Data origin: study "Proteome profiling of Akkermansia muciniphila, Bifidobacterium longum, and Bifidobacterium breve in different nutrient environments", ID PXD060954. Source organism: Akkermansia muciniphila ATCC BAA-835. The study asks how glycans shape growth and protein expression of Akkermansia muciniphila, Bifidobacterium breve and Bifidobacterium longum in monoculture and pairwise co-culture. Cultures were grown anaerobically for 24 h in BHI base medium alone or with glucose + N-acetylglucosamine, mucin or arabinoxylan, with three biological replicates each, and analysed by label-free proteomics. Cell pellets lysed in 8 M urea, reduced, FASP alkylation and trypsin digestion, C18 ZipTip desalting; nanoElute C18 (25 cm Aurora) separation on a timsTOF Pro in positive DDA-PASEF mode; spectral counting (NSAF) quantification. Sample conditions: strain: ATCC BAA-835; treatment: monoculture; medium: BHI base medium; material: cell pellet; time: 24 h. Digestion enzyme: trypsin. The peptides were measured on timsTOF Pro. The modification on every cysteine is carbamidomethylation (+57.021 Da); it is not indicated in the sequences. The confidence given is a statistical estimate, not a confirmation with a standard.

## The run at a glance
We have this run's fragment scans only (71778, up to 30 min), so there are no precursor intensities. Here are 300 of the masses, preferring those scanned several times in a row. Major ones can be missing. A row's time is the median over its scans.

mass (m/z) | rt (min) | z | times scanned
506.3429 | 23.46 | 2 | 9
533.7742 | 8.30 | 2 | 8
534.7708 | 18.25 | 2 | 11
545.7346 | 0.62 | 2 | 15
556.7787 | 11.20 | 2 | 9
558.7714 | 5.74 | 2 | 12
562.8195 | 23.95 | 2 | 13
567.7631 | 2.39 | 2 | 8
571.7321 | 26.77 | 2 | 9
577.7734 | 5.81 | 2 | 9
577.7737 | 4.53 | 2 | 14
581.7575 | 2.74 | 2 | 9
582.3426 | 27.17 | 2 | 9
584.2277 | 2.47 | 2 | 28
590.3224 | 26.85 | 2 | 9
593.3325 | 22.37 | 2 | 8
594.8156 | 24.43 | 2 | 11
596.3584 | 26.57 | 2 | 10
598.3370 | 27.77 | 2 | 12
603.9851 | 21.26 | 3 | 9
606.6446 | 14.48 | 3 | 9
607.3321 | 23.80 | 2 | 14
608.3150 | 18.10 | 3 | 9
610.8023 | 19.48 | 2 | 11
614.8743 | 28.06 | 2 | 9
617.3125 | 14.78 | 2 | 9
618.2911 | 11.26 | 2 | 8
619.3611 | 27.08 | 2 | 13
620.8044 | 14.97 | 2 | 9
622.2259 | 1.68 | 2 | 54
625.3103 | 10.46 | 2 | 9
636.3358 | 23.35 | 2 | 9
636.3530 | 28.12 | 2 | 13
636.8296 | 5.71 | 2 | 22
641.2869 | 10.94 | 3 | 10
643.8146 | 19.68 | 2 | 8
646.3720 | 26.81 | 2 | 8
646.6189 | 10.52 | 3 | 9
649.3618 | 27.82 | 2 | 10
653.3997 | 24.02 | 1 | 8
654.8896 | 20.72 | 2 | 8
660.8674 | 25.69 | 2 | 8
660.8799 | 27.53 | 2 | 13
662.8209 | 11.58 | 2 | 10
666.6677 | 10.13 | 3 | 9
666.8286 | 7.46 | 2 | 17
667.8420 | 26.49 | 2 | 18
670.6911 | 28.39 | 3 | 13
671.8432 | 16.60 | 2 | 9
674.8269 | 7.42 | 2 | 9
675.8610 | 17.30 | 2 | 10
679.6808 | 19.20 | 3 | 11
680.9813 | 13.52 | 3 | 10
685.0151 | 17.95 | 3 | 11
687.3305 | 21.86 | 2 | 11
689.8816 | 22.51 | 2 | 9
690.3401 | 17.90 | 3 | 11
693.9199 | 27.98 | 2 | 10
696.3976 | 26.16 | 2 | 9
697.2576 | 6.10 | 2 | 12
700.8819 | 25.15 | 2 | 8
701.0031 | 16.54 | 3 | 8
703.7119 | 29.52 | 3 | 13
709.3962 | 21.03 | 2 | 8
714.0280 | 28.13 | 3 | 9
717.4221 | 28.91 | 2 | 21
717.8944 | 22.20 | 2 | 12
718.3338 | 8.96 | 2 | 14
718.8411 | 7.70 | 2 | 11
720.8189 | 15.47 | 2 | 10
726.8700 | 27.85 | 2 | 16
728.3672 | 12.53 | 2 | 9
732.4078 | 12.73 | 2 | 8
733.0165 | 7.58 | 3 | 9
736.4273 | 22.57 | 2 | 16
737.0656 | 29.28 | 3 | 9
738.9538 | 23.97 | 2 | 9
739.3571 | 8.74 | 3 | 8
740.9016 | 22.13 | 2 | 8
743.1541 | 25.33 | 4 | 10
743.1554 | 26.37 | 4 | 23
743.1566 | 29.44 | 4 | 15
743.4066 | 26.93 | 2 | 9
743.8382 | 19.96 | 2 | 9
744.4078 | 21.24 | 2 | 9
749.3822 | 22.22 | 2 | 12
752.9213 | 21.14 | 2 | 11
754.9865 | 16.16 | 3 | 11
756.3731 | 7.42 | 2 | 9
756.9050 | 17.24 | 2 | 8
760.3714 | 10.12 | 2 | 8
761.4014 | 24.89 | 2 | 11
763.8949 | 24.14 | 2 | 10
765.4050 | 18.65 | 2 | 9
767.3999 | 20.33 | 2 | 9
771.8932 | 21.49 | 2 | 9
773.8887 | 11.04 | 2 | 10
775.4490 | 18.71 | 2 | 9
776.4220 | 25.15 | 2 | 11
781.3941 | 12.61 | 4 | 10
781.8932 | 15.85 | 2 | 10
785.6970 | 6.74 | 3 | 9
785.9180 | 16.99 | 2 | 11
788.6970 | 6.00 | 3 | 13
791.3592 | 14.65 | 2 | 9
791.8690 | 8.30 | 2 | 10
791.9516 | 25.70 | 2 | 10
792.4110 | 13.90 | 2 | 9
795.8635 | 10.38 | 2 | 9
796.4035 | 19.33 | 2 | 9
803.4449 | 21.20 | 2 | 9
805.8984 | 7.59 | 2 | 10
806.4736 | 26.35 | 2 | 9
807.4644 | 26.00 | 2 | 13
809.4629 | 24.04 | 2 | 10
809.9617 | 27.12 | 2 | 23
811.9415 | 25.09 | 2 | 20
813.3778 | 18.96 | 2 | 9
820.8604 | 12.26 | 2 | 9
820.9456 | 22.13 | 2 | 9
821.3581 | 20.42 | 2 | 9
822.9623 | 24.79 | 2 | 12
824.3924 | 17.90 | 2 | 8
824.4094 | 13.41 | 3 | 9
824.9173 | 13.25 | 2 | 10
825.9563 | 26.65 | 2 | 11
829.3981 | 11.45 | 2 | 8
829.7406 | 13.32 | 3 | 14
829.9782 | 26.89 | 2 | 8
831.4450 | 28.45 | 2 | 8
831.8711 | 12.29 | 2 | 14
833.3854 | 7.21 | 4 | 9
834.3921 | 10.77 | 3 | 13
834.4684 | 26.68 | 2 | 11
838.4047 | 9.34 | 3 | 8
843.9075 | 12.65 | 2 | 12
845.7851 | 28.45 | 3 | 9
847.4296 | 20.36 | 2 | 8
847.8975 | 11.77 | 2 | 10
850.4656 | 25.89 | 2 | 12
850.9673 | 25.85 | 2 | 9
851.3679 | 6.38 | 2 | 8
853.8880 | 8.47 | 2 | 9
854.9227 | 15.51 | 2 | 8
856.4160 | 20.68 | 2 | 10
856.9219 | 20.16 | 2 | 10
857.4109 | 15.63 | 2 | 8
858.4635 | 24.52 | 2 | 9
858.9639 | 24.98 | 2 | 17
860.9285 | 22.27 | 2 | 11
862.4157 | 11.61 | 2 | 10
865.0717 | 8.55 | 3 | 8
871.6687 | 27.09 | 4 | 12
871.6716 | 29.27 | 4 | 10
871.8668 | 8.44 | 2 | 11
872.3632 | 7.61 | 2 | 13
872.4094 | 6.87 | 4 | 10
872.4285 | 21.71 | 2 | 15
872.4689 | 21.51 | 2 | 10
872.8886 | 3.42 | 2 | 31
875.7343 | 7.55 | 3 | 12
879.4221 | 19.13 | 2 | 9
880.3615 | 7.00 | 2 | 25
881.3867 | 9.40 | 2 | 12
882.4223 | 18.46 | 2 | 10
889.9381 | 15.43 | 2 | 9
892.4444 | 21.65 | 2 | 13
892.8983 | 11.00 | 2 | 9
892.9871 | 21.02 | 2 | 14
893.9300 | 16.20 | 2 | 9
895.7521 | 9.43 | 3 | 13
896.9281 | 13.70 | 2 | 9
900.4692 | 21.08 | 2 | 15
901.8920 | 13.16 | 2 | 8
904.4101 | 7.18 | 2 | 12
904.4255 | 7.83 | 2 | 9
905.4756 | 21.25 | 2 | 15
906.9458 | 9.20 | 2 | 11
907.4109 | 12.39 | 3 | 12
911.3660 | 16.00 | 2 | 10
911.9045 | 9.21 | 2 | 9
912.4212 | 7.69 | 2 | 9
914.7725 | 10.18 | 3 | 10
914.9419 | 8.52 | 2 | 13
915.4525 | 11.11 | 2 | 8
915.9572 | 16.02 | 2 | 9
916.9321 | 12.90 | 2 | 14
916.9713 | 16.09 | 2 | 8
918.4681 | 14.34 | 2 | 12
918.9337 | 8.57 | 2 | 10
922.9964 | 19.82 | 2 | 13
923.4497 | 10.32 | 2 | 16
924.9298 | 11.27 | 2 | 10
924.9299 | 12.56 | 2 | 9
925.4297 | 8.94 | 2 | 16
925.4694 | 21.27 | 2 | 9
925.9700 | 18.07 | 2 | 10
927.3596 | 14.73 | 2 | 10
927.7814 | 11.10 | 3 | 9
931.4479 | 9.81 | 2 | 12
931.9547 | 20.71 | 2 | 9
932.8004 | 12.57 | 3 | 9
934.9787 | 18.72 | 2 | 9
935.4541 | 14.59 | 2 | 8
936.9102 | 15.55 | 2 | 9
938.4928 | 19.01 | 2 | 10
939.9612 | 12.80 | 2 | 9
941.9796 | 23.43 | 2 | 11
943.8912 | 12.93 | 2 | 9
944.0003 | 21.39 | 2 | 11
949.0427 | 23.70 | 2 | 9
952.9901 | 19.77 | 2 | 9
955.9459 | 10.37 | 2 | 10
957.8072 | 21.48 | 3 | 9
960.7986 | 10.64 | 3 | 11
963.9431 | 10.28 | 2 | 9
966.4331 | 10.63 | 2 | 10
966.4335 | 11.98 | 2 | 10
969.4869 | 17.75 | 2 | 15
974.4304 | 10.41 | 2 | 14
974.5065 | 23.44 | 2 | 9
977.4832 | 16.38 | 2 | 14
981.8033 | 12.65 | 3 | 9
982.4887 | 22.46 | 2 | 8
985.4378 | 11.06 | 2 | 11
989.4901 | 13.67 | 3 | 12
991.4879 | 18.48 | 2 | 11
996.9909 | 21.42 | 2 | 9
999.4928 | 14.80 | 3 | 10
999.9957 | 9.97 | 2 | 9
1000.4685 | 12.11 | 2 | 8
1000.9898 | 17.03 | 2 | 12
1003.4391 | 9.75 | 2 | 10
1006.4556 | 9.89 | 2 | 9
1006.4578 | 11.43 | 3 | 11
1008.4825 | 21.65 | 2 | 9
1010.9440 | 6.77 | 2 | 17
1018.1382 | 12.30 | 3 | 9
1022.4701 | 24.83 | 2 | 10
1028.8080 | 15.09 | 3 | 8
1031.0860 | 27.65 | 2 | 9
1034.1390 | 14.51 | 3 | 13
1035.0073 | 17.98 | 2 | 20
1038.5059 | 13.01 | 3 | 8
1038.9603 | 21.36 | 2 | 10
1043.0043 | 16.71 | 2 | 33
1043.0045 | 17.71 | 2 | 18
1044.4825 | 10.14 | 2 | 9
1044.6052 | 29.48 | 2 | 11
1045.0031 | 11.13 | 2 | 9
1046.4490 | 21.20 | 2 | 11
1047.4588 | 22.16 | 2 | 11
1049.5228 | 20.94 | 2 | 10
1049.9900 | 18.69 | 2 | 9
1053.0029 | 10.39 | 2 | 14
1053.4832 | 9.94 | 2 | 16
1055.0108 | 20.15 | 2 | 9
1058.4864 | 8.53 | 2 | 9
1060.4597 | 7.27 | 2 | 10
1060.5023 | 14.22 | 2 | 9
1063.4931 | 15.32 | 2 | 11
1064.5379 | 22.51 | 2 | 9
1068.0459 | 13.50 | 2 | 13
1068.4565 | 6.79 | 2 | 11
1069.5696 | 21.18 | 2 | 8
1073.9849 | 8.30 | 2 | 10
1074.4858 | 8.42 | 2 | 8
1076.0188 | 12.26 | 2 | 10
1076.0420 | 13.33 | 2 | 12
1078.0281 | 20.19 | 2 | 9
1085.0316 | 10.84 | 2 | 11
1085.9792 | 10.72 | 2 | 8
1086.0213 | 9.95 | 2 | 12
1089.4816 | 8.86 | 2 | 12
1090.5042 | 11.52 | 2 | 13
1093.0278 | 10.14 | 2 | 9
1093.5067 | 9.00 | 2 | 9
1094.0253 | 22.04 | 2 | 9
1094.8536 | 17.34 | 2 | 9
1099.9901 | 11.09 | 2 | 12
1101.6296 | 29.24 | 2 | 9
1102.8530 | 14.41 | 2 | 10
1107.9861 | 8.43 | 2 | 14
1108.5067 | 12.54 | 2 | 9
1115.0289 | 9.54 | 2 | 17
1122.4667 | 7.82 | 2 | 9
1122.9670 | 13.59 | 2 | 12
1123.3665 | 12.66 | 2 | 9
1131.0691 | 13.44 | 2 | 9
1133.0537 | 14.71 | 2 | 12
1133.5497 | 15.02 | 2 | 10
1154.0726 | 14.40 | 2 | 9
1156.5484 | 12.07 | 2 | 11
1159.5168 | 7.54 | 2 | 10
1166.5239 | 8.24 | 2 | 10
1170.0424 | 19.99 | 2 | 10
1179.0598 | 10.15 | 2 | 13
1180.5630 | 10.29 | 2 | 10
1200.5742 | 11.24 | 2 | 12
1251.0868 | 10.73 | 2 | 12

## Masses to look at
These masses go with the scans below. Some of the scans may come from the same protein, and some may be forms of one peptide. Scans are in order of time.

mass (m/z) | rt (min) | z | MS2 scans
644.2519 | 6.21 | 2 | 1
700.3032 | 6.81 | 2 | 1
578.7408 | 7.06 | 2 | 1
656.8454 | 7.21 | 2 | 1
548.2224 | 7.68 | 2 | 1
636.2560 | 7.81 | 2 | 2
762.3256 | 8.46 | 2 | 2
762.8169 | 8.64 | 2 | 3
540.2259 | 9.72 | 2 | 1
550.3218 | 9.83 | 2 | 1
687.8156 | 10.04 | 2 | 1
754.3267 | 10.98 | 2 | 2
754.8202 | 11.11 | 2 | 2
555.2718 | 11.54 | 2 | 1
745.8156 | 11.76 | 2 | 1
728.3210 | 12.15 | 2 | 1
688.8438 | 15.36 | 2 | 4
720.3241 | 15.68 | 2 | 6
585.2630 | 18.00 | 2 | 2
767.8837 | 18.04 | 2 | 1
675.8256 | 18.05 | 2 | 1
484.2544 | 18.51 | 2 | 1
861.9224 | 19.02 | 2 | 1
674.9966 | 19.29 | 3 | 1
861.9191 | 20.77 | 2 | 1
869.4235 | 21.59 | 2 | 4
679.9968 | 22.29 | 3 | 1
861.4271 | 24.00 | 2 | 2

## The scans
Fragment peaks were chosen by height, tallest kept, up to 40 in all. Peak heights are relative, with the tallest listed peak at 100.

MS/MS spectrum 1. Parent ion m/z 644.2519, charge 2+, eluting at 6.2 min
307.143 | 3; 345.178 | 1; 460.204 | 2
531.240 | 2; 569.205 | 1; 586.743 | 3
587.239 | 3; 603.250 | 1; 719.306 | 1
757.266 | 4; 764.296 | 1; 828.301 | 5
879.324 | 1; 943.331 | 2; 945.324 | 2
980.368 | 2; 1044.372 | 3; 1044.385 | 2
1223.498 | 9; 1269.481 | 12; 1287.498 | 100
Rank 1: DKTDAGMM(+15.99)DCK
Reliability: confident
Could also be: none close
Protein: Elongation factor Ts (tsf, B2UPX5)
Peak labels:
- y2, 307.143
- b3, 345.178
- b4, 460.204
- b5, 531.240
- y4, 569.205
- y10^2, 586.743
- y10^2 iso1, 587.239
- b7, 719.306
- y6, 757.266
- y7, 828.301
- y8, 943.331
- y9, 1044.385
- p, 1287.498

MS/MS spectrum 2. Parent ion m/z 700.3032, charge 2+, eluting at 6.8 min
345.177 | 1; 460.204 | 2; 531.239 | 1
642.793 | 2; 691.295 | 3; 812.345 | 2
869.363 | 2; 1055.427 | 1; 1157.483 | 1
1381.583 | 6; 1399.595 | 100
Against scan 1, the neutral mass is about 112.10 Da heavier. The peaks in common include scan 1's b3, b4 and b5. Shifted by that mass, divided by the ion's charge: scan 1's y6 to 869.363 (y7 here), y8 to 1055.427 (y9 here), y10^2 to 642.793 (y11^2 here).
Rank 1: DKTDAGMMDCKK
Reliability: fairly confident
Could also be: none close
Protein: Elongation factor Ts (tsf, B2UPX5)
Peak labels:
- b3, 345.177
- b4, 460.204
- b5, 531.239
- y11^2, 642.793
- p-H2O^2, 691.295
- y6, 812.345
- y7, 869.363
- y9, 1055.427
- p, 1399.595

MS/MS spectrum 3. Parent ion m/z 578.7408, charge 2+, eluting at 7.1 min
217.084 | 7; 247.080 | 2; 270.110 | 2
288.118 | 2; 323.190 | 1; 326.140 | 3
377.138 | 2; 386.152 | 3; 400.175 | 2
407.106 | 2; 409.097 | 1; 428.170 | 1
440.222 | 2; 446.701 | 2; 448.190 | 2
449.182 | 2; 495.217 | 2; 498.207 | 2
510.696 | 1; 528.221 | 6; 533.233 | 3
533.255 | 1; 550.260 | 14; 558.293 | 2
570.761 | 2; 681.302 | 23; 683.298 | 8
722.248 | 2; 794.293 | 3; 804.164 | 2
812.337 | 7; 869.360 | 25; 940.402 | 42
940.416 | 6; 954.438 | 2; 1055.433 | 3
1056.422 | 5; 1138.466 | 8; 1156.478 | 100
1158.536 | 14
Against scan 2, this peptide measures about 243.12 Da lighter. Recurring here: scan 2's y6, y7 and y9. Moved by the same mass: scan 2's b4 to 217.084 (b2 here), b5 to 288.118 (b3 here).
Rank 1: TDAGMMDCKK
Reliability: confident
Could also be: none close
Protein: Elongation factor Ts (tsf, B2UPX5)
Peak labels:
- b2, 217.084
- b3-H2O, 270.110
- b3, 288.118
- int(MDC), 407.106
- y9^2, 528.221
- y4-NH3, 533.233
- y4, 550.260
- y5, 681.302
- b7, 722.248
- y6, 812.337
- y7, 869.360
- y8, 940.402
- y9, 1055.433
- p, 1156.478

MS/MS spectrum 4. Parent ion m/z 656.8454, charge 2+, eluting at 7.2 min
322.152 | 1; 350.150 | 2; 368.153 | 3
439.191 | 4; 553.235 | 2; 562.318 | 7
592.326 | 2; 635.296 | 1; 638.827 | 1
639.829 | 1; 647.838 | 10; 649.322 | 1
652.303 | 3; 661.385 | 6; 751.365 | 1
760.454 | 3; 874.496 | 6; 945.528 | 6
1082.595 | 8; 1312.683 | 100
Rank 1: ETHANVVHLHR
Reliability: confident
Could also be: none close
Protein: DUF58 domain-containing protein (Amuc_1780, B2UMP2)
Peak labels:
- b3, 368.153
- b4, 439.191
- b5, 553.235
- y4, 562.318
- y10^2, 592.326
- p-H2O^2, 647.838
- b6, 652.303
- y5, 661.385
- b7, 751.365
- y6, 760.454
- y7, 874.496
- y8, 945.528
- y9, 1082.595
- p, 1312.683

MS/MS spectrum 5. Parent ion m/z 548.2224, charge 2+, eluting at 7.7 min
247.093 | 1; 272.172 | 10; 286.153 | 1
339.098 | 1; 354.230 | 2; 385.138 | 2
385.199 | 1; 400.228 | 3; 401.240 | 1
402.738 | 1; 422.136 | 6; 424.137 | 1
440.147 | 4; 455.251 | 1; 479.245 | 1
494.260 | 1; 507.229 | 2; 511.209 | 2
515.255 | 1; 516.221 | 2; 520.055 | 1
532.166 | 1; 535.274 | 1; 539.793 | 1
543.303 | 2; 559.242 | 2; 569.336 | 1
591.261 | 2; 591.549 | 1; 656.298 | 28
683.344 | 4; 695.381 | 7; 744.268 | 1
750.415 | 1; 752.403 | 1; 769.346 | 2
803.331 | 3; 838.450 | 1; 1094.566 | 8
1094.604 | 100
Rank 1: EYM(+15.99)PGDDPR
Reliability: confident
Could also be: none close
Protein: DUF58 domain-containing protein (Amuc_1780, B2UMP2)
Peak labels:
- y2, 272.172
- b3-H2O, 422.136
- b3, 440.147
- p-CH4SO^2, 516.221
- y5, 559.242
- y6, 656.298
- y7, 803.331
Another precursor seems to contribute: AALRPADGPAR, charge 2, m/z 547.81; its peaks: y4 400.228, y5 515.255, y7 683.344, b7 695.381, b8 752.403

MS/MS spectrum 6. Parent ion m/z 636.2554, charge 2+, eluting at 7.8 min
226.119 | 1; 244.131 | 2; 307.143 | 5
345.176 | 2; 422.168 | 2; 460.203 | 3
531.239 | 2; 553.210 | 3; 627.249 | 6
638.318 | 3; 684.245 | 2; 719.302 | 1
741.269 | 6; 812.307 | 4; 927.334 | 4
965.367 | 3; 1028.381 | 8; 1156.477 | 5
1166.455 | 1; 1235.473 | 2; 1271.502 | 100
Against scan 1, this peptide measures about 15.99 Da lighter. The peaks in common include that scan's b3, b4, b5, b7 and y2. Shifted by that mass: scan 1's y4 to 553.210, y6 to 741.269, y7 to 812.307, y8 to 927.334, y9 to 1028.381.
Rank 1: DKTDAGMMDCK
Reliability: confident
Could also be: none close
Protein: Elongation factor Ts (tsf, B2UPX5)
Peak labels:
- b2-H2O, 226.119
- b2, 244.131
- y2, 307.143
- b3, 345.176
- y3, 422.168
- b4, 460.203
- b5, 531.239
- y4, 553.210
- p-H2O^2, 627.249
- y5, 684.245
- b7, 719.302
- y6, 741.269
- y7, 812.307
- y8, 927.334
- b9, 965.367
- y9, 1028.381
- y10, 1156.477
- p, 1271.502

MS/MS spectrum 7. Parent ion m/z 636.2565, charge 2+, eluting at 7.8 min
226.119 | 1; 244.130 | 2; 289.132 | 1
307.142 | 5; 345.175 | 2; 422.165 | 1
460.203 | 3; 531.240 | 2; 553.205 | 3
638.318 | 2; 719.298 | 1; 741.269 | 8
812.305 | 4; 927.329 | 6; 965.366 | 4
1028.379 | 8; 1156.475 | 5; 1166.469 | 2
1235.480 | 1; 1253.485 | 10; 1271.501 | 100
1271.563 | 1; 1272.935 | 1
The same precursor as scan 6 and at about the same time. Shared peaks include that scan's y2, y3, y4, y6, y7, y8, y9 and y10.
Rank 1: DKTDAGMMDCK
Reliability: confident
Could also be: none close
Protein: Elongation factor Ts (tsf, B2UPX5)
Peak labels:
- b2-H2O, 226.119
- b2, 244.130
- y2-H2O, 289.132
- y2, 307.142
- b3, 345.175
- y3, 422.165
- b4, 460.203
- b5, 531.240
- y4, 553.205
- b7, 719.298
- y6, 741.269
- y7, 812.305
- y8, 927.329
- b9, 965.366
- y9, 1028.379
- y10, 1156.475
- p, 1271.501

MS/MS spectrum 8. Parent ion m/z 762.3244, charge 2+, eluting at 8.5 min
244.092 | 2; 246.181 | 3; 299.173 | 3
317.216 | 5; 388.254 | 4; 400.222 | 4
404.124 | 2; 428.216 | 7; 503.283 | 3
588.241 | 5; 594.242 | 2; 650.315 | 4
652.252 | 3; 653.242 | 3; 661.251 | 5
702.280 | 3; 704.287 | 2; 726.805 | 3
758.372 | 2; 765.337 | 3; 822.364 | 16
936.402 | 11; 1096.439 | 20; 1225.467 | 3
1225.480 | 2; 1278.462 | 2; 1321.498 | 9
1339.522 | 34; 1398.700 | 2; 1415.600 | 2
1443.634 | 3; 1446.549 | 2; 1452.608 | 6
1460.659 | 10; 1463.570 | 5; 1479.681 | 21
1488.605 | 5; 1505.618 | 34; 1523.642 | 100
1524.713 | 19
Rank 1: ALNECNGDM(+15.99)DAAVK
Reliability: confident
Could also be: none close
Protein: Elongation factor Ts (tsf, B2UPX5)
Peak labels:
- y2, 246.181
- b3, 299.173
- y3, 317.216
- y4, 388.254
- int(NEC), 404.124
- b4, 428.216
- y5, 503.283
- b5, 588.241
- y6, 650.315
- y12-H2O^2, 661.251
- b6, 702.280
- y13^2, 726.805
- y7, 765.337
- y8, 822.364
- y9, 936.402
- y10, 1096.439
- y11, 1225.480
- b12, 1278.462
- y12-H2O, 1321.498
- y12, 1339.522
- y13, 1452.608
- p, 1523.642

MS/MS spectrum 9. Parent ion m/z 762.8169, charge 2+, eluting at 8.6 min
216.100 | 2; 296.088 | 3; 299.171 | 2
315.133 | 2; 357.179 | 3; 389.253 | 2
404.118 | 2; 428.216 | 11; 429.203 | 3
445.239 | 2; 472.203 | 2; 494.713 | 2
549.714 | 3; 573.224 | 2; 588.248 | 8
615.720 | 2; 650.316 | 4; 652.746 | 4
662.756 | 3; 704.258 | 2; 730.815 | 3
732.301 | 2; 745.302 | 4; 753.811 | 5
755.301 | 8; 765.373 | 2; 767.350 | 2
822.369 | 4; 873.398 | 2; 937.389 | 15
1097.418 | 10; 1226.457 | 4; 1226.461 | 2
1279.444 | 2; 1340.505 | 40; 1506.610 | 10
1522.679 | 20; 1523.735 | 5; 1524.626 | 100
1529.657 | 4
Compared with scan 8, the neutral mass is about 0.99 Da heavier. The peaks in common include that scan's b3, b4, b5, y6 and y8. Shifted by that mass: that scan's b12 to 1279.444, y9 to 937.389, y10 to 1097.418, y11 to 1226.461, y12 to 1340.505.
Rank 1: ALNECN(+0.98)GDM(+15.99)DAAVK
Reliability: confident
Could also be: none close
Protein: Elongation factor Ts (tsf, B2UPX5)
Peak labels:
- b3, 299.171
- b4, 428.216
- b5, 588.248
- y6, 650.316
- p-CH4SO^2, 730.815
- p-H2O^2, 753.811
- y8, 822.369
- y9-CH4SO, 873.398
- y9, 937.389
- y10, 1097.418
- y11, 1226.461
- b12, 1279.444
- y12, 1340.505
- p, 1524.626

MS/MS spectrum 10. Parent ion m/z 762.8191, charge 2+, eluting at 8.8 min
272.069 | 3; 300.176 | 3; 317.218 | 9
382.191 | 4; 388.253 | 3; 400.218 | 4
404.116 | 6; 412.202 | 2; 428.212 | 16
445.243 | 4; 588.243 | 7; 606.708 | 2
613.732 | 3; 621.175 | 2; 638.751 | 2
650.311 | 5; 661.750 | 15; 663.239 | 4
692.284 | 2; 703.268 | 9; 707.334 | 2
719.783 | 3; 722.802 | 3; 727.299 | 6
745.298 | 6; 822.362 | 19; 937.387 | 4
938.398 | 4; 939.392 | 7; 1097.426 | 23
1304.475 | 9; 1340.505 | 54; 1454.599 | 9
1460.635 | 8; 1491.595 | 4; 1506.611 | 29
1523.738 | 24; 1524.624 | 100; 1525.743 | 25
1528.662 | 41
The same precursor as scan 9 and at about the same time. The peaks in common include that scan's b4, b5, y6, y8, y9, y10 and y12.
Rank 1: ALNECN(+0.98)GDM(+15.99)DAAVK
Reliability: confident
Could also be: none close
Protein: Elongation factor Ts (tsf, B2UPX5)
Peak labels:
- y3, 317.218
- y4, 388.253
- a4, 400.218
- b4, 428.212
- b5, 588.243
- y11^2, 613.732
- y6, 650.311
- y12-H2O^2, 661.750
- b6, 703.268
- y13^2, 727.299
- y8, 822.362
- y9, 937.387
- y9 iso1, 938.398
- y10, 1097.426
- y12, 1340.505
- p, 1524.624

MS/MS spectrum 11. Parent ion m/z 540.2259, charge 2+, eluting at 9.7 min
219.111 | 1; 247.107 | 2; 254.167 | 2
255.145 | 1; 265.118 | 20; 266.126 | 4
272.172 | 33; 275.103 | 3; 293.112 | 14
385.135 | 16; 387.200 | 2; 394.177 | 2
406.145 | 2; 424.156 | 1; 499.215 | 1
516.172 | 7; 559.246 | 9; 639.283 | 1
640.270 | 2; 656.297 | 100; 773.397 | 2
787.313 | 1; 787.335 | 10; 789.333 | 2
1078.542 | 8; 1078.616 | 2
Against scan 5, the neutral mass is about 15.99 Da lighter. Recurring here: that scan's y2, y5 and y6. Shifted by that mass: scan 5's b3 to 424.156, y7 to 787.335.
Rank 1: EYMPGDDPR
Reliability: confident
Could also be: none close
Protein: DUF58 domain-containing protein (Amuc_1780, B2UMP2)
Peak labels:
- y2-NH3, 255.145
- a2, 265.118
- y2, 272.172
- b2-H2O, 275.103
- b2, 293.112
- int(PGDD), 385.135
- y3, 387.200
- y7^2, 394.177
- b3-H2O, 406.145
- b3, 424.156
- y5, 559.246
- y6-NH3, 639.283
- y6, 656.297
- y7, 787.335

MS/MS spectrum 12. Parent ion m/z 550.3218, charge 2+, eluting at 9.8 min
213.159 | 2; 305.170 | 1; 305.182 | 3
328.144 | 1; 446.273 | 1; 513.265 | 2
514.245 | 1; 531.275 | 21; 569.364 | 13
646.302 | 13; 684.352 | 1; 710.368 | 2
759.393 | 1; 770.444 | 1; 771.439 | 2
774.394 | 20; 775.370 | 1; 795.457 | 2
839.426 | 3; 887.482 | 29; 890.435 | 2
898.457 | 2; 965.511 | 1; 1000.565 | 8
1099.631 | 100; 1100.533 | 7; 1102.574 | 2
Rank 1: VILKDPETGK
Reliability: confident
Could also be: none close
Protein: DUF58 domain-containing protein (Amuc_1780, B2UMP2)
Peak labels:
- b2, 213.159
- y3, 305.182
- y5-H2O, 513.265
- y5-NH3, 514.245
- y5, 531.275
- b5, 569.364
- y6, 646.302
- y7, 774.394
- b7, 795.457
- y8, 887.482
- y9, 1000.565
- p, 1099.631

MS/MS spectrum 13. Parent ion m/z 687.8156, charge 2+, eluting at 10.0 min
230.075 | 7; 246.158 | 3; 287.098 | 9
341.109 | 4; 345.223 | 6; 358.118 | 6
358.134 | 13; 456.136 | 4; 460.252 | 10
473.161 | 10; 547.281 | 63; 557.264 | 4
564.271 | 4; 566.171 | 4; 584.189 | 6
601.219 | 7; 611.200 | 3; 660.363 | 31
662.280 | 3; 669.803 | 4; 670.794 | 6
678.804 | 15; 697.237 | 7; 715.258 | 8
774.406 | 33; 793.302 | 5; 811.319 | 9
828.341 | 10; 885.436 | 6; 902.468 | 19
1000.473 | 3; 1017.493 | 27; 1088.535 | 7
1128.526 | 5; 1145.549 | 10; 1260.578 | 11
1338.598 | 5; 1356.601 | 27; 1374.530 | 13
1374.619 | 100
Rank 1: NDGADQNISDVAR
Reliability: confident
Could also be: none close
Protein: DUF58 domain-containing protein (Amuc_1780, B2UMP2)
Peak labels:
- b2, 230.075
- y2, 246.158
- b3, 287.098
- b4-NH3, 341.109
- y3, 345.223
- b4, 358.134
- b5-NH3, 456.136
- y4, 460.252
- b5, 473.161
- y5, 547.281
- y11-H2O^2, 564.271
- b6-NH3, 584.189
- b6, 601.219
- y6, 660.363
- p-H2O^2, 678.804
- b7, 715.258
- y7, 774.406
- b8-NH3, 811.319
- b8, 828.341
- y8-NH3, 885.436
- y8, 902.468
- y9-NH3, 1000.473
- y9, 1017.493
- y10, 1088.535
- y11-NH3, 1128.526
- y11, 1145.549
- y12, 1260.578
- p, 1374.619

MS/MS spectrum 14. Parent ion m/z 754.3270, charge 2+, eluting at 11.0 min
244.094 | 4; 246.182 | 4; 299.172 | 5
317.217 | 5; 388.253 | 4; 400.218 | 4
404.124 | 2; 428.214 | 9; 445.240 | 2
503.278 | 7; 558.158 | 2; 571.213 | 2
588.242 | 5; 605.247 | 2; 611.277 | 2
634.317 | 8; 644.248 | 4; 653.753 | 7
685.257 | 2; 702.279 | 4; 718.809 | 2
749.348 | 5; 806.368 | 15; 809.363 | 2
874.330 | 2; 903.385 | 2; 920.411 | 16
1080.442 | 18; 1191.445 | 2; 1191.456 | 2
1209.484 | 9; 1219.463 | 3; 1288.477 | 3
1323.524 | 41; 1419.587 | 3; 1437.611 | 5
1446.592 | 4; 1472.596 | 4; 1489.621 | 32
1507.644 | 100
Compared with scan 8, this peptide measures about 15.99 Da lighter. The peaks in common include that scan's b3, b4, b5, b6, y2, y3, y4 and y5. Moved by the same mass: scan 8's y6 to 634.317, y7 to 749.348, y8 to 806.368, y9 to 920.411, y10 to 1080.442.
Rank 1: ALNECNGDMDAAVK
Reliability: confident
Could also be: none close
Protein: Elongation factor Ts (tsf, B2UPX5)
Peak labels:
- int(NE), 244.094
- y2, 246.182
- b3, 299.172
- y3, 317.217
- y4, 388.253
- a4, 400.218
- int(NEC), 404.124
- b4, 428.214
- y5, 503.278
- b5-NH3, 571.213
- b5, 588.242
- y11^2, 605.247
- y6, 634.317
- y12-NH3^2, 653.753
- b6-NH3, 685.257
- b6, 702.279
- y13^2, 718.809
- y7, 749.348
- y8, 806.368
- b8, 874.330
- y9-NH3, 903.385
- y9, 920.411
- y10, 1080.442
- b11, 1191.445
- y11-H2O, 1191.456
- y11, 1209.484
- y12, 1323.524
- y13-NH3, 1419.587
- p, 1507.644

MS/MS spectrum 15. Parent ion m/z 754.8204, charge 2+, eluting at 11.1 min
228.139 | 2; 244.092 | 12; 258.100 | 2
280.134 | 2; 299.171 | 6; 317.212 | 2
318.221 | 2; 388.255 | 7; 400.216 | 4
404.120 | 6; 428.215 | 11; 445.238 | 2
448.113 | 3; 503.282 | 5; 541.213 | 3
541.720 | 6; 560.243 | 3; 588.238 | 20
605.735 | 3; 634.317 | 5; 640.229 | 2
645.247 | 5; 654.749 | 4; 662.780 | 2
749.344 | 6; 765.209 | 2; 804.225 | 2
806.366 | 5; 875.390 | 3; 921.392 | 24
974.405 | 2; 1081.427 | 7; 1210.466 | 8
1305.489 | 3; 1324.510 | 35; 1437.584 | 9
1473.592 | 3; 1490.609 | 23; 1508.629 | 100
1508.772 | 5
Compared with scan 14, the neutral mass is about 0.99 Da heavier. The peaks in common include scan 14's b4, b5, y3, y4, y5, y6, y7 and y8. Moved by the same mass, divided by the ion's charge: that scan's y9 to 921.392, y10 to 1081.427, y11 to 1210.466, y11^2 to 605.735, y12 to 1324.510.
Rank 1: ALNECN(+0.98)GDMDAAVK
Reliability: confident
Could also be: none close
Protein: Elongation factor Ts (tsf, B2UPX5)
Peak labels:
- int(NE), 244.092
- b3, 299.171
- y3, 317.212
- y4, 388.255
- a4, 400.216
- int(NEC), 404.120
- b4, 428.215
- int(CN(+0.98)GD), 448.113
- y5, 503.282
- y10^2, 541.213
- a5, 560.243
- b5, 588.238
- y11^2, 605.735
- y6, 634.317
- y7, 749.344
- y8, 806.366
- y9, 921.392
- y10, 1081.427
- y11, 1210.466
- y12, 1324.510
- y13, 1437.584
- p, 1508.629

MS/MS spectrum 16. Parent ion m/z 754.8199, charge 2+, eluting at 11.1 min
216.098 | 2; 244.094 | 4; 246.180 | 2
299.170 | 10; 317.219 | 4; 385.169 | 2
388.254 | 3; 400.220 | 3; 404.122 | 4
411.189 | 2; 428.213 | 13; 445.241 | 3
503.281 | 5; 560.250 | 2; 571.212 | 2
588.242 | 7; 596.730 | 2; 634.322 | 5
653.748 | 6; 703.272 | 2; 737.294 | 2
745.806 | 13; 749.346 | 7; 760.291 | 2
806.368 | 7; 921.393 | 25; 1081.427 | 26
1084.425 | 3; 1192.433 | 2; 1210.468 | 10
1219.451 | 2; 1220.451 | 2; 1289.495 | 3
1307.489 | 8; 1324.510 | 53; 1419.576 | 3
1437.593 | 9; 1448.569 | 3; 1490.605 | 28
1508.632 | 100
The same precursor as scan 15 and at about the same time. The peaks in common include scan 15's y6, y7, y8, y9, y10, y11, y12 and y13.
Rank 1: ALNECN(+0.98)GDMDAAVK
Reliability: confident
Could also be: none close
Protein: Elongation factor Ts (tsf, B2UPX5)
Peak labels:
- int(NE-CO), 216.098
- int(NE), 244.094
- y2, 246.180
- b3, 299.170
- y3, 317.219
- y4, 388.254
- a4, 400.220
- int(NEC), 404.122
- b4-NH3, 411.189
- b4, 428.213
- y5, 503.281
- a5, 560.250
- b5-NH3, 571.212
- b5, 588.242
- y11-H2O^2, 596.730
- y6, 634.322
- y12-H2O^2, 653.748
- b6, 703.272
- p-H2O^2, 745.806
- y7, 749.346
- b7, 760.291
- y8, 806.368
- y9, 921.393
- y10, 1081.427
- y11, 1210.468
- y12-NH3, 1307.489
- y12, 1324.510
- y13-H2O, 1419.576
- y13, 1437.593
- p, 1508.632

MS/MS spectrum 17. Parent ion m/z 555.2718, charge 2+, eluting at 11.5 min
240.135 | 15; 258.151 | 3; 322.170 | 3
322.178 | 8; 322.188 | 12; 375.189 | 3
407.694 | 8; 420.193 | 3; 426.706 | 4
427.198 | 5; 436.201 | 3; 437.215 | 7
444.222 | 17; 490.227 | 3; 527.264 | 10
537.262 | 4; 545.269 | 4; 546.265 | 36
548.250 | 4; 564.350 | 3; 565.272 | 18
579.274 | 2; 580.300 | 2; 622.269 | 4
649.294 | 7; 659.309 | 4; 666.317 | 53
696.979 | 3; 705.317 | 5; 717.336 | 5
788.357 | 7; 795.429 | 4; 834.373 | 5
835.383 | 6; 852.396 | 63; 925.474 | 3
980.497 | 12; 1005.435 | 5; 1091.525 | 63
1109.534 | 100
Rank 1: EKWTQDFR
Reliability: confident
Could also be: none close
Protein: DUF58 domain-containing protein (Amuc_1780, B2UMP2)
Peak labels:
- b2-H2O, 240.135
- y2, 322.188
- y3-NH3, 420.193
- y6^2, 426.706
- b3-NH3, 427.198
- y3, 437.215
- b3, 444.222
- b4-H2O, 527.264
- b4, 545.269
- p-H2O^2, 546.265
- y4-NH3, 548.250
- y4, 565.272
- y5-NH3, 649.294
- y5, 666.317
- b6, 788.357
- y6-NH3, 835.383
- y6, 852.396
- y7, 980.497
- p, 1109.534

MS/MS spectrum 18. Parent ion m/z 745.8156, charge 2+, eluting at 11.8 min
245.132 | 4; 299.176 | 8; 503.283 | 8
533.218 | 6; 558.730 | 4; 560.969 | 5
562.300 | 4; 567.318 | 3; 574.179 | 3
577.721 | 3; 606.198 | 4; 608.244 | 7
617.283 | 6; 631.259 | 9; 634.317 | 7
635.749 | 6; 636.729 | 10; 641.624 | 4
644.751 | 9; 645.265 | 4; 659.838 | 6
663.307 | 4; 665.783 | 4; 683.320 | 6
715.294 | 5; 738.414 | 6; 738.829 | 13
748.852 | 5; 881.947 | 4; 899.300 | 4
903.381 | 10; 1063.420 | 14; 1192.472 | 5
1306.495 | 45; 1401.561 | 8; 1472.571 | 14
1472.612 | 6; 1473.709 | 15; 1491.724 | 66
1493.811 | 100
Rank 1: ALNECN(-17.03)GDMDAAVK
Reliability: tentative
Could also be: none close
Protein: Elongation factor Ts (tsf, B2UPX5), if the peptide is right
Peak labels:
- b3, 299.176
- y5, 503.283
- y6, 634.317
- y12-H2O^2, 644.751
- y9, 903.381
- y10, 1063.420
- y11, 1192.472
- y12, 1306.495
- y13-H2O, 1401.561

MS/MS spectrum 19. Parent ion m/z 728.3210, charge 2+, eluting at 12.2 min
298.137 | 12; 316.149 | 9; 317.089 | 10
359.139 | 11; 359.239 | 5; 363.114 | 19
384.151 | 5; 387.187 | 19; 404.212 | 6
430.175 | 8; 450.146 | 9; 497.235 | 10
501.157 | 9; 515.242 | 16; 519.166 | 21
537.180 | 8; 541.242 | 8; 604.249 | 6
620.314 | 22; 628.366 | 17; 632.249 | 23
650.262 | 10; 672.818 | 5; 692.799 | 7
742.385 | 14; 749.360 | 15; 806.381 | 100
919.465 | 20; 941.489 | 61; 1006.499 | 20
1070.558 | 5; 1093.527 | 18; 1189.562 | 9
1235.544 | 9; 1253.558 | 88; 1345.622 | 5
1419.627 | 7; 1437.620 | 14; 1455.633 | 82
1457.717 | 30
Rank 1: AMCSSIGENM(+15.99)ALR
Reliability: confident
Could also be: none close
Protein: Elongation factor Ts (tsf, B2UPX5)
Peak labels:
- y3, 359.239
- b3, 363.114
- b4, 450.146
- b5-H2O, 519.166
- b5, 537.180
- y5, 620.314
- b6-H2O, 632.249
- b6, 650.262
- y12^2, 692.799
- y7-CH4SO, 742.385
- y6, 749.360
- y7, 806.381
- y8, 919.465
- y9, 1006.499
- y10, 1093.527
- y11-CH4SO, 1189.562
- y11-H2O, 1235.544
- y11, 1253.558
- p, 1455.633
Another precursor seems to contribute: DSIAQPDTPPSSIK, charge 2, m/z 728.37; its peaks: b3 316.149, b4 387.187, b5 515.242, y6 628.366, y9 941.489

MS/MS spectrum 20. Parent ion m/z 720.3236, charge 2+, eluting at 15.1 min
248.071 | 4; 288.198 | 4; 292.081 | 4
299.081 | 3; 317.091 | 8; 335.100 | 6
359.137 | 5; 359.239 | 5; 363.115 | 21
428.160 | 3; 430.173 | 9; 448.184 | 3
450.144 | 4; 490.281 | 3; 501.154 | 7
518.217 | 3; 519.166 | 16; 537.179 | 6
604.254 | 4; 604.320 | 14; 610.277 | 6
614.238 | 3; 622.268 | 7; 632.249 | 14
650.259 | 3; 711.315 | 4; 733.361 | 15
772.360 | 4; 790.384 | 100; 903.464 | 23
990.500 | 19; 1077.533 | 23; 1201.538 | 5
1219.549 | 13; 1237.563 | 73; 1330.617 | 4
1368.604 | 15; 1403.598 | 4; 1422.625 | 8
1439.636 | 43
Against scan 19, the neutral mass is about 15.99 Da lighter. Shared peaks include scan 19's b3, b4, b5, b6 and y3. Shifted by that mass: scan 19's y5 to 604.320, y6 to 733.361, y7 to 790.384, y8 to 903.464, y9 to 990.500.
Rank 1: AMCSSIGENMALR
Reliability: confident
Could also be: none close
Protein: Elongation factor Ts (tsf, B2UPX5)
Peak labels:
- int(CS), 248.071
- y2, 288.198
- int(CSS-H2O), 317.091
- int(CSS), 335.100
- y3, 359.239
- b3, 363.115
- int(CSSI), 448.184
- b4, 450.144
- y4, 490.281
- b5-H2O, 519.166
- b5, 537.179
- y5, 604.320
- y11-H2O^2, 610.277
- a6, 622.268
- b6-H2O, 632.249
- b6, 650.259
- p-H2O^2, 711.315
- y6, 733.361
- y7, 790.384
- y8, 903.464
- y9, 990.500
- y10, 1077.533
- y11-H2O, 1219.549
- y11, 1237.563
- y12, 1368.604
- p, 1439.636

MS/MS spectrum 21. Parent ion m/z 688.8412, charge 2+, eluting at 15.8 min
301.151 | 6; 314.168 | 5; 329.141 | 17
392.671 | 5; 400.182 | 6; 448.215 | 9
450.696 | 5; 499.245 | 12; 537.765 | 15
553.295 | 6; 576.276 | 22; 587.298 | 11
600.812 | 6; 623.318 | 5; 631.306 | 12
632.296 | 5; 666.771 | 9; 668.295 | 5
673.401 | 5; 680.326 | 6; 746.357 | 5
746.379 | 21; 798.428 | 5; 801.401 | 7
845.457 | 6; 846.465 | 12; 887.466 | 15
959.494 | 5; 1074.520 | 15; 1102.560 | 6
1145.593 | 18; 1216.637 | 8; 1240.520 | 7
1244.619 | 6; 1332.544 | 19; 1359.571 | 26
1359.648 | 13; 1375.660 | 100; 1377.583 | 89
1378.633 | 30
Rank 1: GDKFQGLVNDVAN
Reliability: confident
Could also be: none close
Protein: Elongation factor Ts (tsf, B2UPX5)
Peak labels:
- b3, 301.151
- y4-H2O, 400.182
- b4, 448.215
- b10^2, 537.765
- b5, 576.276
- b11^2, 587.298
- y6, 631.306
- p-NH3^2, 680.326
- b7, 746.379
- y8, 801.401
- b8, 845.457
- b9, 959.494
- b10, 1074.520
- a12, 1216.637
- b12, 1244.619

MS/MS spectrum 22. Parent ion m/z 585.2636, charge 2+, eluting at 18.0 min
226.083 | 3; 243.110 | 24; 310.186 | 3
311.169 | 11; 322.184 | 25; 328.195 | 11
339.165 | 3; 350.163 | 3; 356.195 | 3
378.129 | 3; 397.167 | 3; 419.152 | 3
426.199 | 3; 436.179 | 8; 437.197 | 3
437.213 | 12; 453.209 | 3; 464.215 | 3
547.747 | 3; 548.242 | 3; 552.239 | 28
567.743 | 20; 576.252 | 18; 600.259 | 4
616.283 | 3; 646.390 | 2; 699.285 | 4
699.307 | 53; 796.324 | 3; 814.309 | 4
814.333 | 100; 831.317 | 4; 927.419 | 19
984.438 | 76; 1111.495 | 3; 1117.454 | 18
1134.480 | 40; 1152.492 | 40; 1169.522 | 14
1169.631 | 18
Rank 1: GQGLDFDDFR
Reliability: confident
Could also be: none close
Protein: DUF58 domain-containing protein (Amuc_1780, B2UMP2)
Peak labels:
- b3-NH3, 226.083
- b3, 243.110
- y2, 322.184
- a4, 328.195
- b4-NH3, 339.165
- b4, 356.195
- int(DFD), 378.129
- y3, 437.213
- b5-H2O, 453.209
- y7^2, 464.215
- y9-H2O^2, 547.747
- y9-NH3^2, 548.242
- y4, 552.239
- p-H2O^2, 576.252
- y5, 699.307
- y6-H2O, 796.324
- y6, 814.333
- b8-NH3, 831.317
- y7, 927.419
- y8, 984.438
- p, 1169.522

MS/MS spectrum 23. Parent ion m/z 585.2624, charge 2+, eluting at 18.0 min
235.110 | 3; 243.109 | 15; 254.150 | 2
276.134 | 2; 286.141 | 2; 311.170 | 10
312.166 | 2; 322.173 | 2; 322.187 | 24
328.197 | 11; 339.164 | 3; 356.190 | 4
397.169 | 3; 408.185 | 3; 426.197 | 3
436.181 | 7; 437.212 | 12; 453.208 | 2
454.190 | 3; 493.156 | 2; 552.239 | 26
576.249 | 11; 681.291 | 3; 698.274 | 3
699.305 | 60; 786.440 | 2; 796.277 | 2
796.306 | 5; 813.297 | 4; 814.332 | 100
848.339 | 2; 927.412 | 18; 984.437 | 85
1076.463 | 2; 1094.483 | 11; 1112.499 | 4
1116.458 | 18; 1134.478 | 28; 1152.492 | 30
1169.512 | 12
Same precursor as scan 22 and at about the same time. Recurring here: that scan's b4, y2, y3, y4, y5, y6, y7 and y8.
Rank 1: GQGLDFDDFR
Reliability: confident
Could also be: none close
Protein: DUF58 domain-containing protein (Amuc_1780, B2UMP2)
Peak labels:
- b3, 243.109
- int(GLD), 286.141
- y2, 322.187
- a4, 328.197
- b4-NH3, 339.164
- b4, 356.190
- y3, 437.212
- b5-H2O, 453.208
- b5-NH3, 454.190
- int(DFDD), 493.156
- y4, 552.239
- y5-H2O, 681.291
- y5, 699.305
- y6, 814.332
- b8, 848.339
- y7, 927.412
- y8, 984.437
- y9-H2O, 1094.483
- y9, 1112.499
- p, 1169.512

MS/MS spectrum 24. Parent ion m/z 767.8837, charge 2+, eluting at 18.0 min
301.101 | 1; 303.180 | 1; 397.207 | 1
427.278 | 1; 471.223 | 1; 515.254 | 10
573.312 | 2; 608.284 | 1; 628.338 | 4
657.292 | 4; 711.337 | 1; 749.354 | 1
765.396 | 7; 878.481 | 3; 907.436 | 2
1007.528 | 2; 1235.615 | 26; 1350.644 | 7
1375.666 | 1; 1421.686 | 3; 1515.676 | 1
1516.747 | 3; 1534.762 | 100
Rank 1: IADPMELHLPDAGR
Reliability: confident
Could also be: none close
Protein: DUF58 domain-containing protein (Amuc_1780, B2UMP2)
Peak labels:
- y3, 303.180
- b4, 397.207
- int(PMEL), 471.223
- y5, 515.254
- int(PMELH), 608.284
- y6, 628.338
- b6, 657.292
- y13^2, 711.337
- y7, 765.396
- y8, 878.481
- b8, 907.436
- y9, 1007.528
- y11, 1235.615
- y12, 1350.644
- y13, 1421.686
- p, 1534.762

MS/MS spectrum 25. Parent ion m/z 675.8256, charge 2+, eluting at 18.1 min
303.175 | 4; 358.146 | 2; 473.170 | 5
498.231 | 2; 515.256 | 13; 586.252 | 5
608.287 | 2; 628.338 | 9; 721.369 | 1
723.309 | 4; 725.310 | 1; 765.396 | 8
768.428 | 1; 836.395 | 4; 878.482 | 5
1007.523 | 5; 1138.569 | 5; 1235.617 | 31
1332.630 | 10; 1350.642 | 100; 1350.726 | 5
Relative to scan 24, the neutral mass is about 184.12 Da lighter. The peaks in common include scan 24's y3, y5, y6, y7, y8, y9 and y11. Moved by the same mass: that scan's b6 to 473.170 (b4 here), b8 to 723.309 (b6 here).
Rank 1: DPMELHLPDAGR
Reliability: confident
Could also be: none close
Protein: DUF58 domain-containing protein (Amuc_1780, B2UMP2)
Peak labels:
- y3, 303.175
- b4, 473.170
- y5-NH3, 498.231
- y5, 515.256
- b5, 586.252
- int(PMELH), 608.287
- y6, 628.338
- int(PMELHL), 721.369
- b6, 723.309
- y7, 765.396
- b7, 836.395
- y8, 878.482
- y9, 1007.523
- y10, 1138.569
- y11, 1235.617
- p, 1350.642

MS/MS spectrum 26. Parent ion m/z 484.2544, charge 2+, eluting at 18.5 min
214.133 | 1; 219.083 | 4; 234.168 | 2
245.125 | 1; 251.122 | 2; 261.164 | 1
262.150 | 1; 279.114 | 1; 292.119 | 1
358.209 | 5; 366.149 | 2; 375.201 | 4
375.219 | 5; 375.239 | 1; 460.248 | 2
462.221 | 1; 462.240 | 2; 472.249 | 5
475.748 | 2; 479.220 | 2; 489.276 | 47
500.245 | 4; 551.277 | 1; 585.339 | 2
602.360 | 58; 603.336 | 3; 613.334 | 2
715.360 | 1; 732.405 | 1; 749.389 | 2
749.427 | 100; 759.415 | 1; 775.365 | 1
Rank 1: SMFLNLSR
Reliability: confident
Could also be: none close
Protein: DUF58 domain-containing protein (Amuc_1780, B2UMP2)
Peak labels:
- b2, 219.083
- y2-NH3, 245.125
- int(MF-CO), 251.122
- y2, 262.150
- int(MF), 279.114
- y3-NH3, 358.209
- b3, 366.149
- int(FLN), 375.201
- y6^2, 375.219
- y3, 375.239
- y4-NH3, 472.249
- p-NH3^2, 475.748
- y4, 489.276
- y5-NH3, 585.339
- y5, 602.360
- y6-NH3, 732.405
- y6, 749.427

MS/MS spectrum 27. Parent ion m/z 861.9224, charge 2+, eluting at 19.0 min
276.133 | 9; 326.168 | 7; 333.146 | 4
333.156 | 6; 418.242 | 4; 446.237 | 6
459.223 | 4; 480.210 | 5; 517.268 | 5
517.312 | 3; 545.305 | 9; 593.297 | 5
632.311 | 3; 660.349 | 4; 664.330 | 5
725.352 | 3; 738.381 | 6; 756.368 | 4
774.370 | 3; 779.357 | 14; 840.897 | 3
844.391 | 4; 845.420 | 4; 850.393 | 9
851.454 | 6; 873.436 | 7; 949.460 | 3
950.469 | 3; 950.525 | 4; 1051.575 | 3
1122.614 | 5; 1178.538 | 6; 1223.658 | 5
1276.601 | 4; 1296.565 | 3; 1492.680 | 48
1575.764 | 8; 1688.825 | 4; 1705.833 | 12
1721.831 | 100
Rank 1: FQGLVNDVAN(+0.98)ALMDSK
Reliability: confident
Could also be: none close
Protein: Elongation factor Ts (tsf, B2UPX5)
Peak labels:
- b2, 276.133
- b3, 333.156
- a4, 418.242
- b4, 446.237
- y4, 480.210
- a5, 517.312
- b5, 545.305
- y5, 593.297
- y6, 664.330
- b7-H2O, 756.368
- b7, 774.370
- y7, 779.357
- y8, 850.393
- b8, 873.436
- y9, 949.460
- y9 iso1, 950.469
- y11, 1178.538
- y15, 1575.764

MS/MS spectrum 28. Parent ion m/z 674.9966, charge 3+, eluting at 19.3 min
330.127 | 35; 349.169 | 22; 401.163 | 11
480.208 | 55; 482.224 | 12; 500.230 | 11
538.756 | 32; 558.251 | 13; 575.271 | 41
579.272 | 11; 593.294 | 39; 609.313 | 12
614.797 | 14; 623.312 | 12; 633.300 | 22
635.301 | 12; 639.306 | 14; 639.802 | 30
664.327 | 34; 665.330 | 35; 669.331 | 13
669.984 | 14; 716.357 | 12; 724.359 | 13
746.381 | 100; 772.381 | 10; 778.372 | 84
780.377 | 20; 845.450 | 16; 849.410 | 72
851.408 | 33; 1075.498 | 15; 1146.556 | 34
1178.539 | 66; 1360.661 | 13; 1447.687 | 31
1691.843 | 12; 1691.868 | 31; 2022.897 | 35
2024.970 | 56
Against scan 27, the neutral mass is about 300.14 Da heavier. The peaks in common include that scan's y4, y5, y6 and y11. Shifted by that mass: scan 27's b3 to 633.300 (b6 here), b4 to 746.381 (b7 here), b5 to 845.450 (b8 here).
Rank 1: GDKFQGLVN(+0.98)DVANALMDSK
Reliability: confident
Could also be: none close
Protein: Elongation factor Ts (tsf, B2UPX5)
Peak labels:
- int(VN(+0.98)D), 330.127
- y3, 349.169
- int(N(+0.98)DVA), 401.163
- y4, 480.208
- b11-NH3^2, 579.272
- y5, 593.294
- b12-NH3^2, 614.797
- b12^2, 623.312
- b6, 633.300
- y12^2, 639.306
- y6, 664.327
- p-NH3^3, 669.331
- y14^2, 724.359
- b7, 746.381
- b15^2, 772.381
- y7, 778.372
- b8, 845.450
- y8, 849.410
- b10, 1075.498
- y11, 1178.539
- y14, 1447.687

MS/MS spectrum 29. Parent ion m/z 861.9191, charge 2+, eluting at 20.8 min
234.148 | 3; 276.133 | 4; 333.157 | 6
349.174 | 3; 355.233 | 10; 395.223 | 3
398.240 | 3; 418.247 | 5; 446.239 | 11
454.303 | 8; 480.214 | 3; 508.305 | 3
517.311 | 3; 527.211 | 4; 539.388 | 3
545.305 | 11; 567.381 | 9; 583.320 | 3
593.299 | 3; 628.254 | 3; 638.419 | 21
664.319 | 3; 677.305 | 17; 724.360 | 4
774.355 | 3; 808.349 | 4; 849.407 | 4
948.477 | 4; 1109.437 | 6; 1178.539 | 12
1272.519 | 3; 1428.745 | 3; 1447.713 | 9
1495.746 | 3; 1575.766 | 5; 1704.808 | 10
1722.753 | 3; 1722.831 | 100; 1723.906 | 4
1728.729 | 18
The same precursor as scan 27, but 2 min later. A modification may sit on another residue here, which would move the fragments between the two sites. Recurring here: that scan's b2, b3, b4, b5, y4, y5, y11 and y15.
Rank 1: FQGLVN(+0.98)DVANALMDSK
Reliability: fairly confident
Could also be: none close
Protein: Elongation factor Ts (tsf, B2UPX5)
Peak labels:
- y2, 234.148
- b2, 276.133
- b3, 333.157
- y3, 349.174
- int(QGLV), 398.240
- a4, 418.247
- b4, 446.239
- y4, 480.214
- a5, 517.311
- b5, 545.305
- y5, 593.299
- y14^2, 724.360
- y8, 849.407
- y9, 948.477
- y11, 1178.539
- y14, 1447.713
- y15, 1575.766
- p, 1722.831

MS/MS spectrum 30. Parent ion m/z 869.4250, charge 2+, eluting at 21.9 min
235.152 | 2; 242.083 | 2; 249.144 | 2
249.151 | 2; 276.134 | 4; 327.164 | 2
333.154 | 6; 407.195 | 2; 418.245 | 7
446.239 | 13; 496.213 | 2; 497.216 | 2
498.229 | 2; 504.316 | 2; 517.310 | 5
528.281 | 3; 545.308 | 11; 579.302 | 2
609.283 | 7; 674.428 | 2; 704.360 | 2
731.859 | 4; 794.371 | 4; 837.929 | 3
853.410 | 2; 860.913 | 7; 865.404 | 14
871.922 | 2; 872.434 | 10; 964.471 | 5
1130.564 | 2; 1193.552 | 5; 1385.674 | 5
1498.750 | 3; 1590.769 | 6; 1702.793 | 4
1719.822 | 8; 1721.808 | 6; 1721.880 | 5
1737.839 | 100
Relative to scan 27, the neutral mass is about 15.01 Da heavier. Shared peaks include that scan's b2, b3, b4 and b5. Shifted by that mass: that scan's y7 to 794.371, y8 to 865.404, y9 to 964.471, y11 to 1193.552, y15 to 1590.769.
Rank 1: FQGLVNDVANALM(+15.99)DSK
Reliability: confident
Could also be: none close
Protein: Elongation factor Ts (tsf, B2UPX5)
Peak labels:
- b2, 276.134
- b3, 333.154
- a4, 418.245
- b4, 446.239
- y4, 496.213
- a5, 517.310
- b5-NH3, 528.281
- b5, 545.308
- y5, 609.283
- y14^2, 731.859
- y7, 794.371
- p-NH3^2, 860.913
- y8, 865.404
- y9, 964.471
- y11, 1193.552
- y15, 1590.769
- p, 1737.839

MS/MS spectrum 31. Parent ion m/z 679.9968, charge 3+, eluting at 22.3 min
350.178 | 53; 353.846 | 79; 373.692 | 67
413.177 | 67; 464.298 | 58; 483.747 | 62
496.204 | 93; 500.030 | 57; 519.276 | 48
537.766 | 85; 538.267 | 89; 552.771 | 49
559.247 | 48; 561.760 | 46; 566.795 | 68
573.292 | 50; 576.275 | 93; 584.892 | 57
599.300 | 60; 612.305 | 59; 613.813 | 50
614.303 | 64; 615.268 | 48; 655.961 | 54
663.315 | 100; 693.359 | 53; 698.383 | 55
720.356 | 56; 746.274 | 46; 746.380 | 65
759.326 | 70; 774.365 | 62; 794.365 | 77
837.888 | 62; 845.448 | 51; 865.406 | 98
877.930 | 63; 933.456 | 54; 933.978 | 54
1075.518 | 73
Against scan 30, the neutral mass is about 300.13 Da heavier. The peaks in common include that scan's y4, y7 and y8. Shifted by that mass: scan 30's b2 to 576.275 (b5 here), b4 to 746.380 (b7 here), b5 to 845.448 (b8 here).
Rank 1: GDKFQGLVNDVANALM(+15.99)DSK
Reliability: fairly confident
Could also be: none close
Protein: Elongation factor Ts (tsf, B2UPX5)
Peak labels:
- b7^2, 373.692
- y4, 496.204
- b10^2, 537.766
- b10^2 iso1, 538.267
- b5-NH3, 559.247
- b5, 576.275
- b12-H2O^2, 613.813
- b12-NH3^2, 614.303
- b7, 746.380
- y7, 794.365
- b8, 845.448
- y8, 865.406

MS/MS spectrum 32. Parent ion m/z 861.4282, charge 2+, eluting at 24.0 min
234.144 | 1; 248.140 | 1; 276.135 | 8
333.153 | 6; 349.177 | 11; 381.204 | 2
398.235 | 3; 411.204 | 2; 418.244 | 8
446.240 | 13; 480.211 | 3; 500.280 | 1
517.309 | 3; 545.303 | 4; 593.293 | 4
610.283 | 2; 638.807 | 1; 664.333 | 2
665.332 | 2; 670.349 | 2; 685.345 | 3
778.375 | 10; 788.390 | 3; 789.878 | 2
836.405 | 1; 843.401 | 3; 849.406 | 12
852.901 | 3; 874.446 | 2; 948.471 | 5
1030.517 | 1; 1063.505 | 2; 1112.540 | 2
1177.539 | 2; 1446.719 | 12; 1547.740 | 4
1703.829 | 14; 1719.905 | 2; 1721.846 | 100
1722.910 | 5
Compared with scan 29, the neutral mass is about 0.98 Da lighter. Recurring here: scan 29's b4, b5, y2, y3, y4, y5, y8 and y9. Shifted by that mass: that scan's y11 to 1177.539, y14 to 1446.719.
Rank 1: FQGLVNDVANALMDSK
Reliability: confident
Could also be: none close
Protein: Elongation factor Ts (tsf, B2UPX5)
Peak labels:
- y2, 234.144
- a2, 248.140
- b2, 276.135
- b3, 333.153
- y3, 349.177
- int(QGLV), 398.235
- a4, 418.244
- b4, 446.240
- y4, 480.211
- a5, 517.309
- b5, 545.303
- y5, 593.293
- y12^2, 638.807
- y6, 664.333
- y7, 778.375
- y8, 849.406
- p-NH3^2, 852.901
- y9, 948.471
- y10, 1063.505
- b11-NH3, 1112.540
- y11, 1177.539
- y14, 1446.719
- p, 1721.846

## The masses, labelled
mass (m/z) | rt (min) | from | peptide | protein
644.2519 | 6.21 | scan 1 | DKTDAGMM(+15.99)DCK | tsf
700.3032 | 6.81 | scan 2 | DKTDAGMMDCKK | tsf
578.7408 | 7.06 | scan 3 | TDAGMMDCKK | tsf
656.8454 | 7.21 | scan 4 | ETHANVVHLHR | DUF58 domain-containing protein (B2UMP2)
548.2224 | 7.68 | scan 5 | EYM(+15.99)PGDDPR | DUF58 domain-containing protein (B2UMP2)
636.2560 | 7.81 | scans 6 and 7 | DKTDAGMMDCK | tsf
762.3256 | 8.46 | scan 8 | ALNECNGDM(+15.99)DAAVK | tsf
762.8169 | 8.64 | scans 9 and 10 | ALNECN(+0.98)GDM(+15.99)DAAVK | tsf
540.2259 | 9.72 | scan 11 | EYMPGDDPR | DUF58 domain-containing protein (B2UMP2)
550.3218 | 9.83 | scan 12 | VILKDPETGK | DUF58 domain-containing protein (B2UMP2)
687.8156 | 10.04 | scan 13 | NDGADQNISDVAR | DUF58 domain-containing protein (B2UMP2)
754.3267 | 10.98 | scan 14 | ALNECNGDMDAAVK | tsf
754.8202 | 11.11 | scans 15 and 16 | ALNECN(+0.98)GDMDAAVK | tsf
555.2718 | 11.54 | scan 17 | EKWTQDFR | DUF58 domain-containing protein (B2UMP2)
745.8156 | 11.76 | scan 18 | ALNECN(-17.03)GDMDAAVK (only a guess) | tsf, if the peptide is right
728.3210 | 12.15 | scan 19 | AMCSSIGENM(+15.99)ALR | tsf
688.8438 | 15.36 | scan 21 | GDKFQGLVNDVAN | tsf
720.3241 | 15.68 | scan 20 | AMCSSIGENMALR | tsf
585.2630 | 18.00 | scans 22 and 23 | GQGLDFDDFR | DUF58 domain-containing protein (B2UMP2)
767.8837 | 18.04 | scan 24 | IADPMELHLPDAGR | DUF58 domain-containing protein (B2UMP2)
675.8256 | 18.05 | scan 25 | DPMELHLPDAGR | DUF58 domain-containing protein (B2UMP2)
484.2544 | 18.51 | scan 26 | SMFLNLSR | DUF58 domain-containing protein (B2UMP2)
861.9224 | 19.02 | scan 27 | FQGLVNDVAN(+0.98)ALMDSK | tsf
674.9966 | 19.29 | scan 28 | GDKFQGLVN(+0.98)DVANALMDSK | tsf
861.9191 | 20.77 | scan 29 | FQGLVN(+0.98)DVANALMDSK | tsf
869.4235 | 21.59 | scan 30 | FQGLVNDVANALM(+15.99)DSK | tsf
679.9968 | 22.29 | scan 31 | GDKFQGLVNDVANALM(+15.99)DSK | tsf
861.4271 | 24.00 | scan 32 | FQGLVNDVANALMDSK | tsf

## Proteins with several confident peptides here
- Scans 1, 2, 3, 6, 7, 8, 9, 10, 14, 15, 16, 19, 20, 21, 27, 28, 29, 30, 31 and 32: 8 peptides of Elongation factor Ts (tsf, B2UPX5). These scans cover residues 14-39, 88-106 and 129-141 of its 292 residues. Scan 18 may belong here too.
- Scans 4, 5, 11, 12, 13, 17, 22, 23, 24, 25 and 26: 9 peptides of DUF58 domain-containing protein (Amuc_1780, B2UMP2). These scans cover residues 36-54, 157-169, 210-241 and 246-264 of its 296 residues.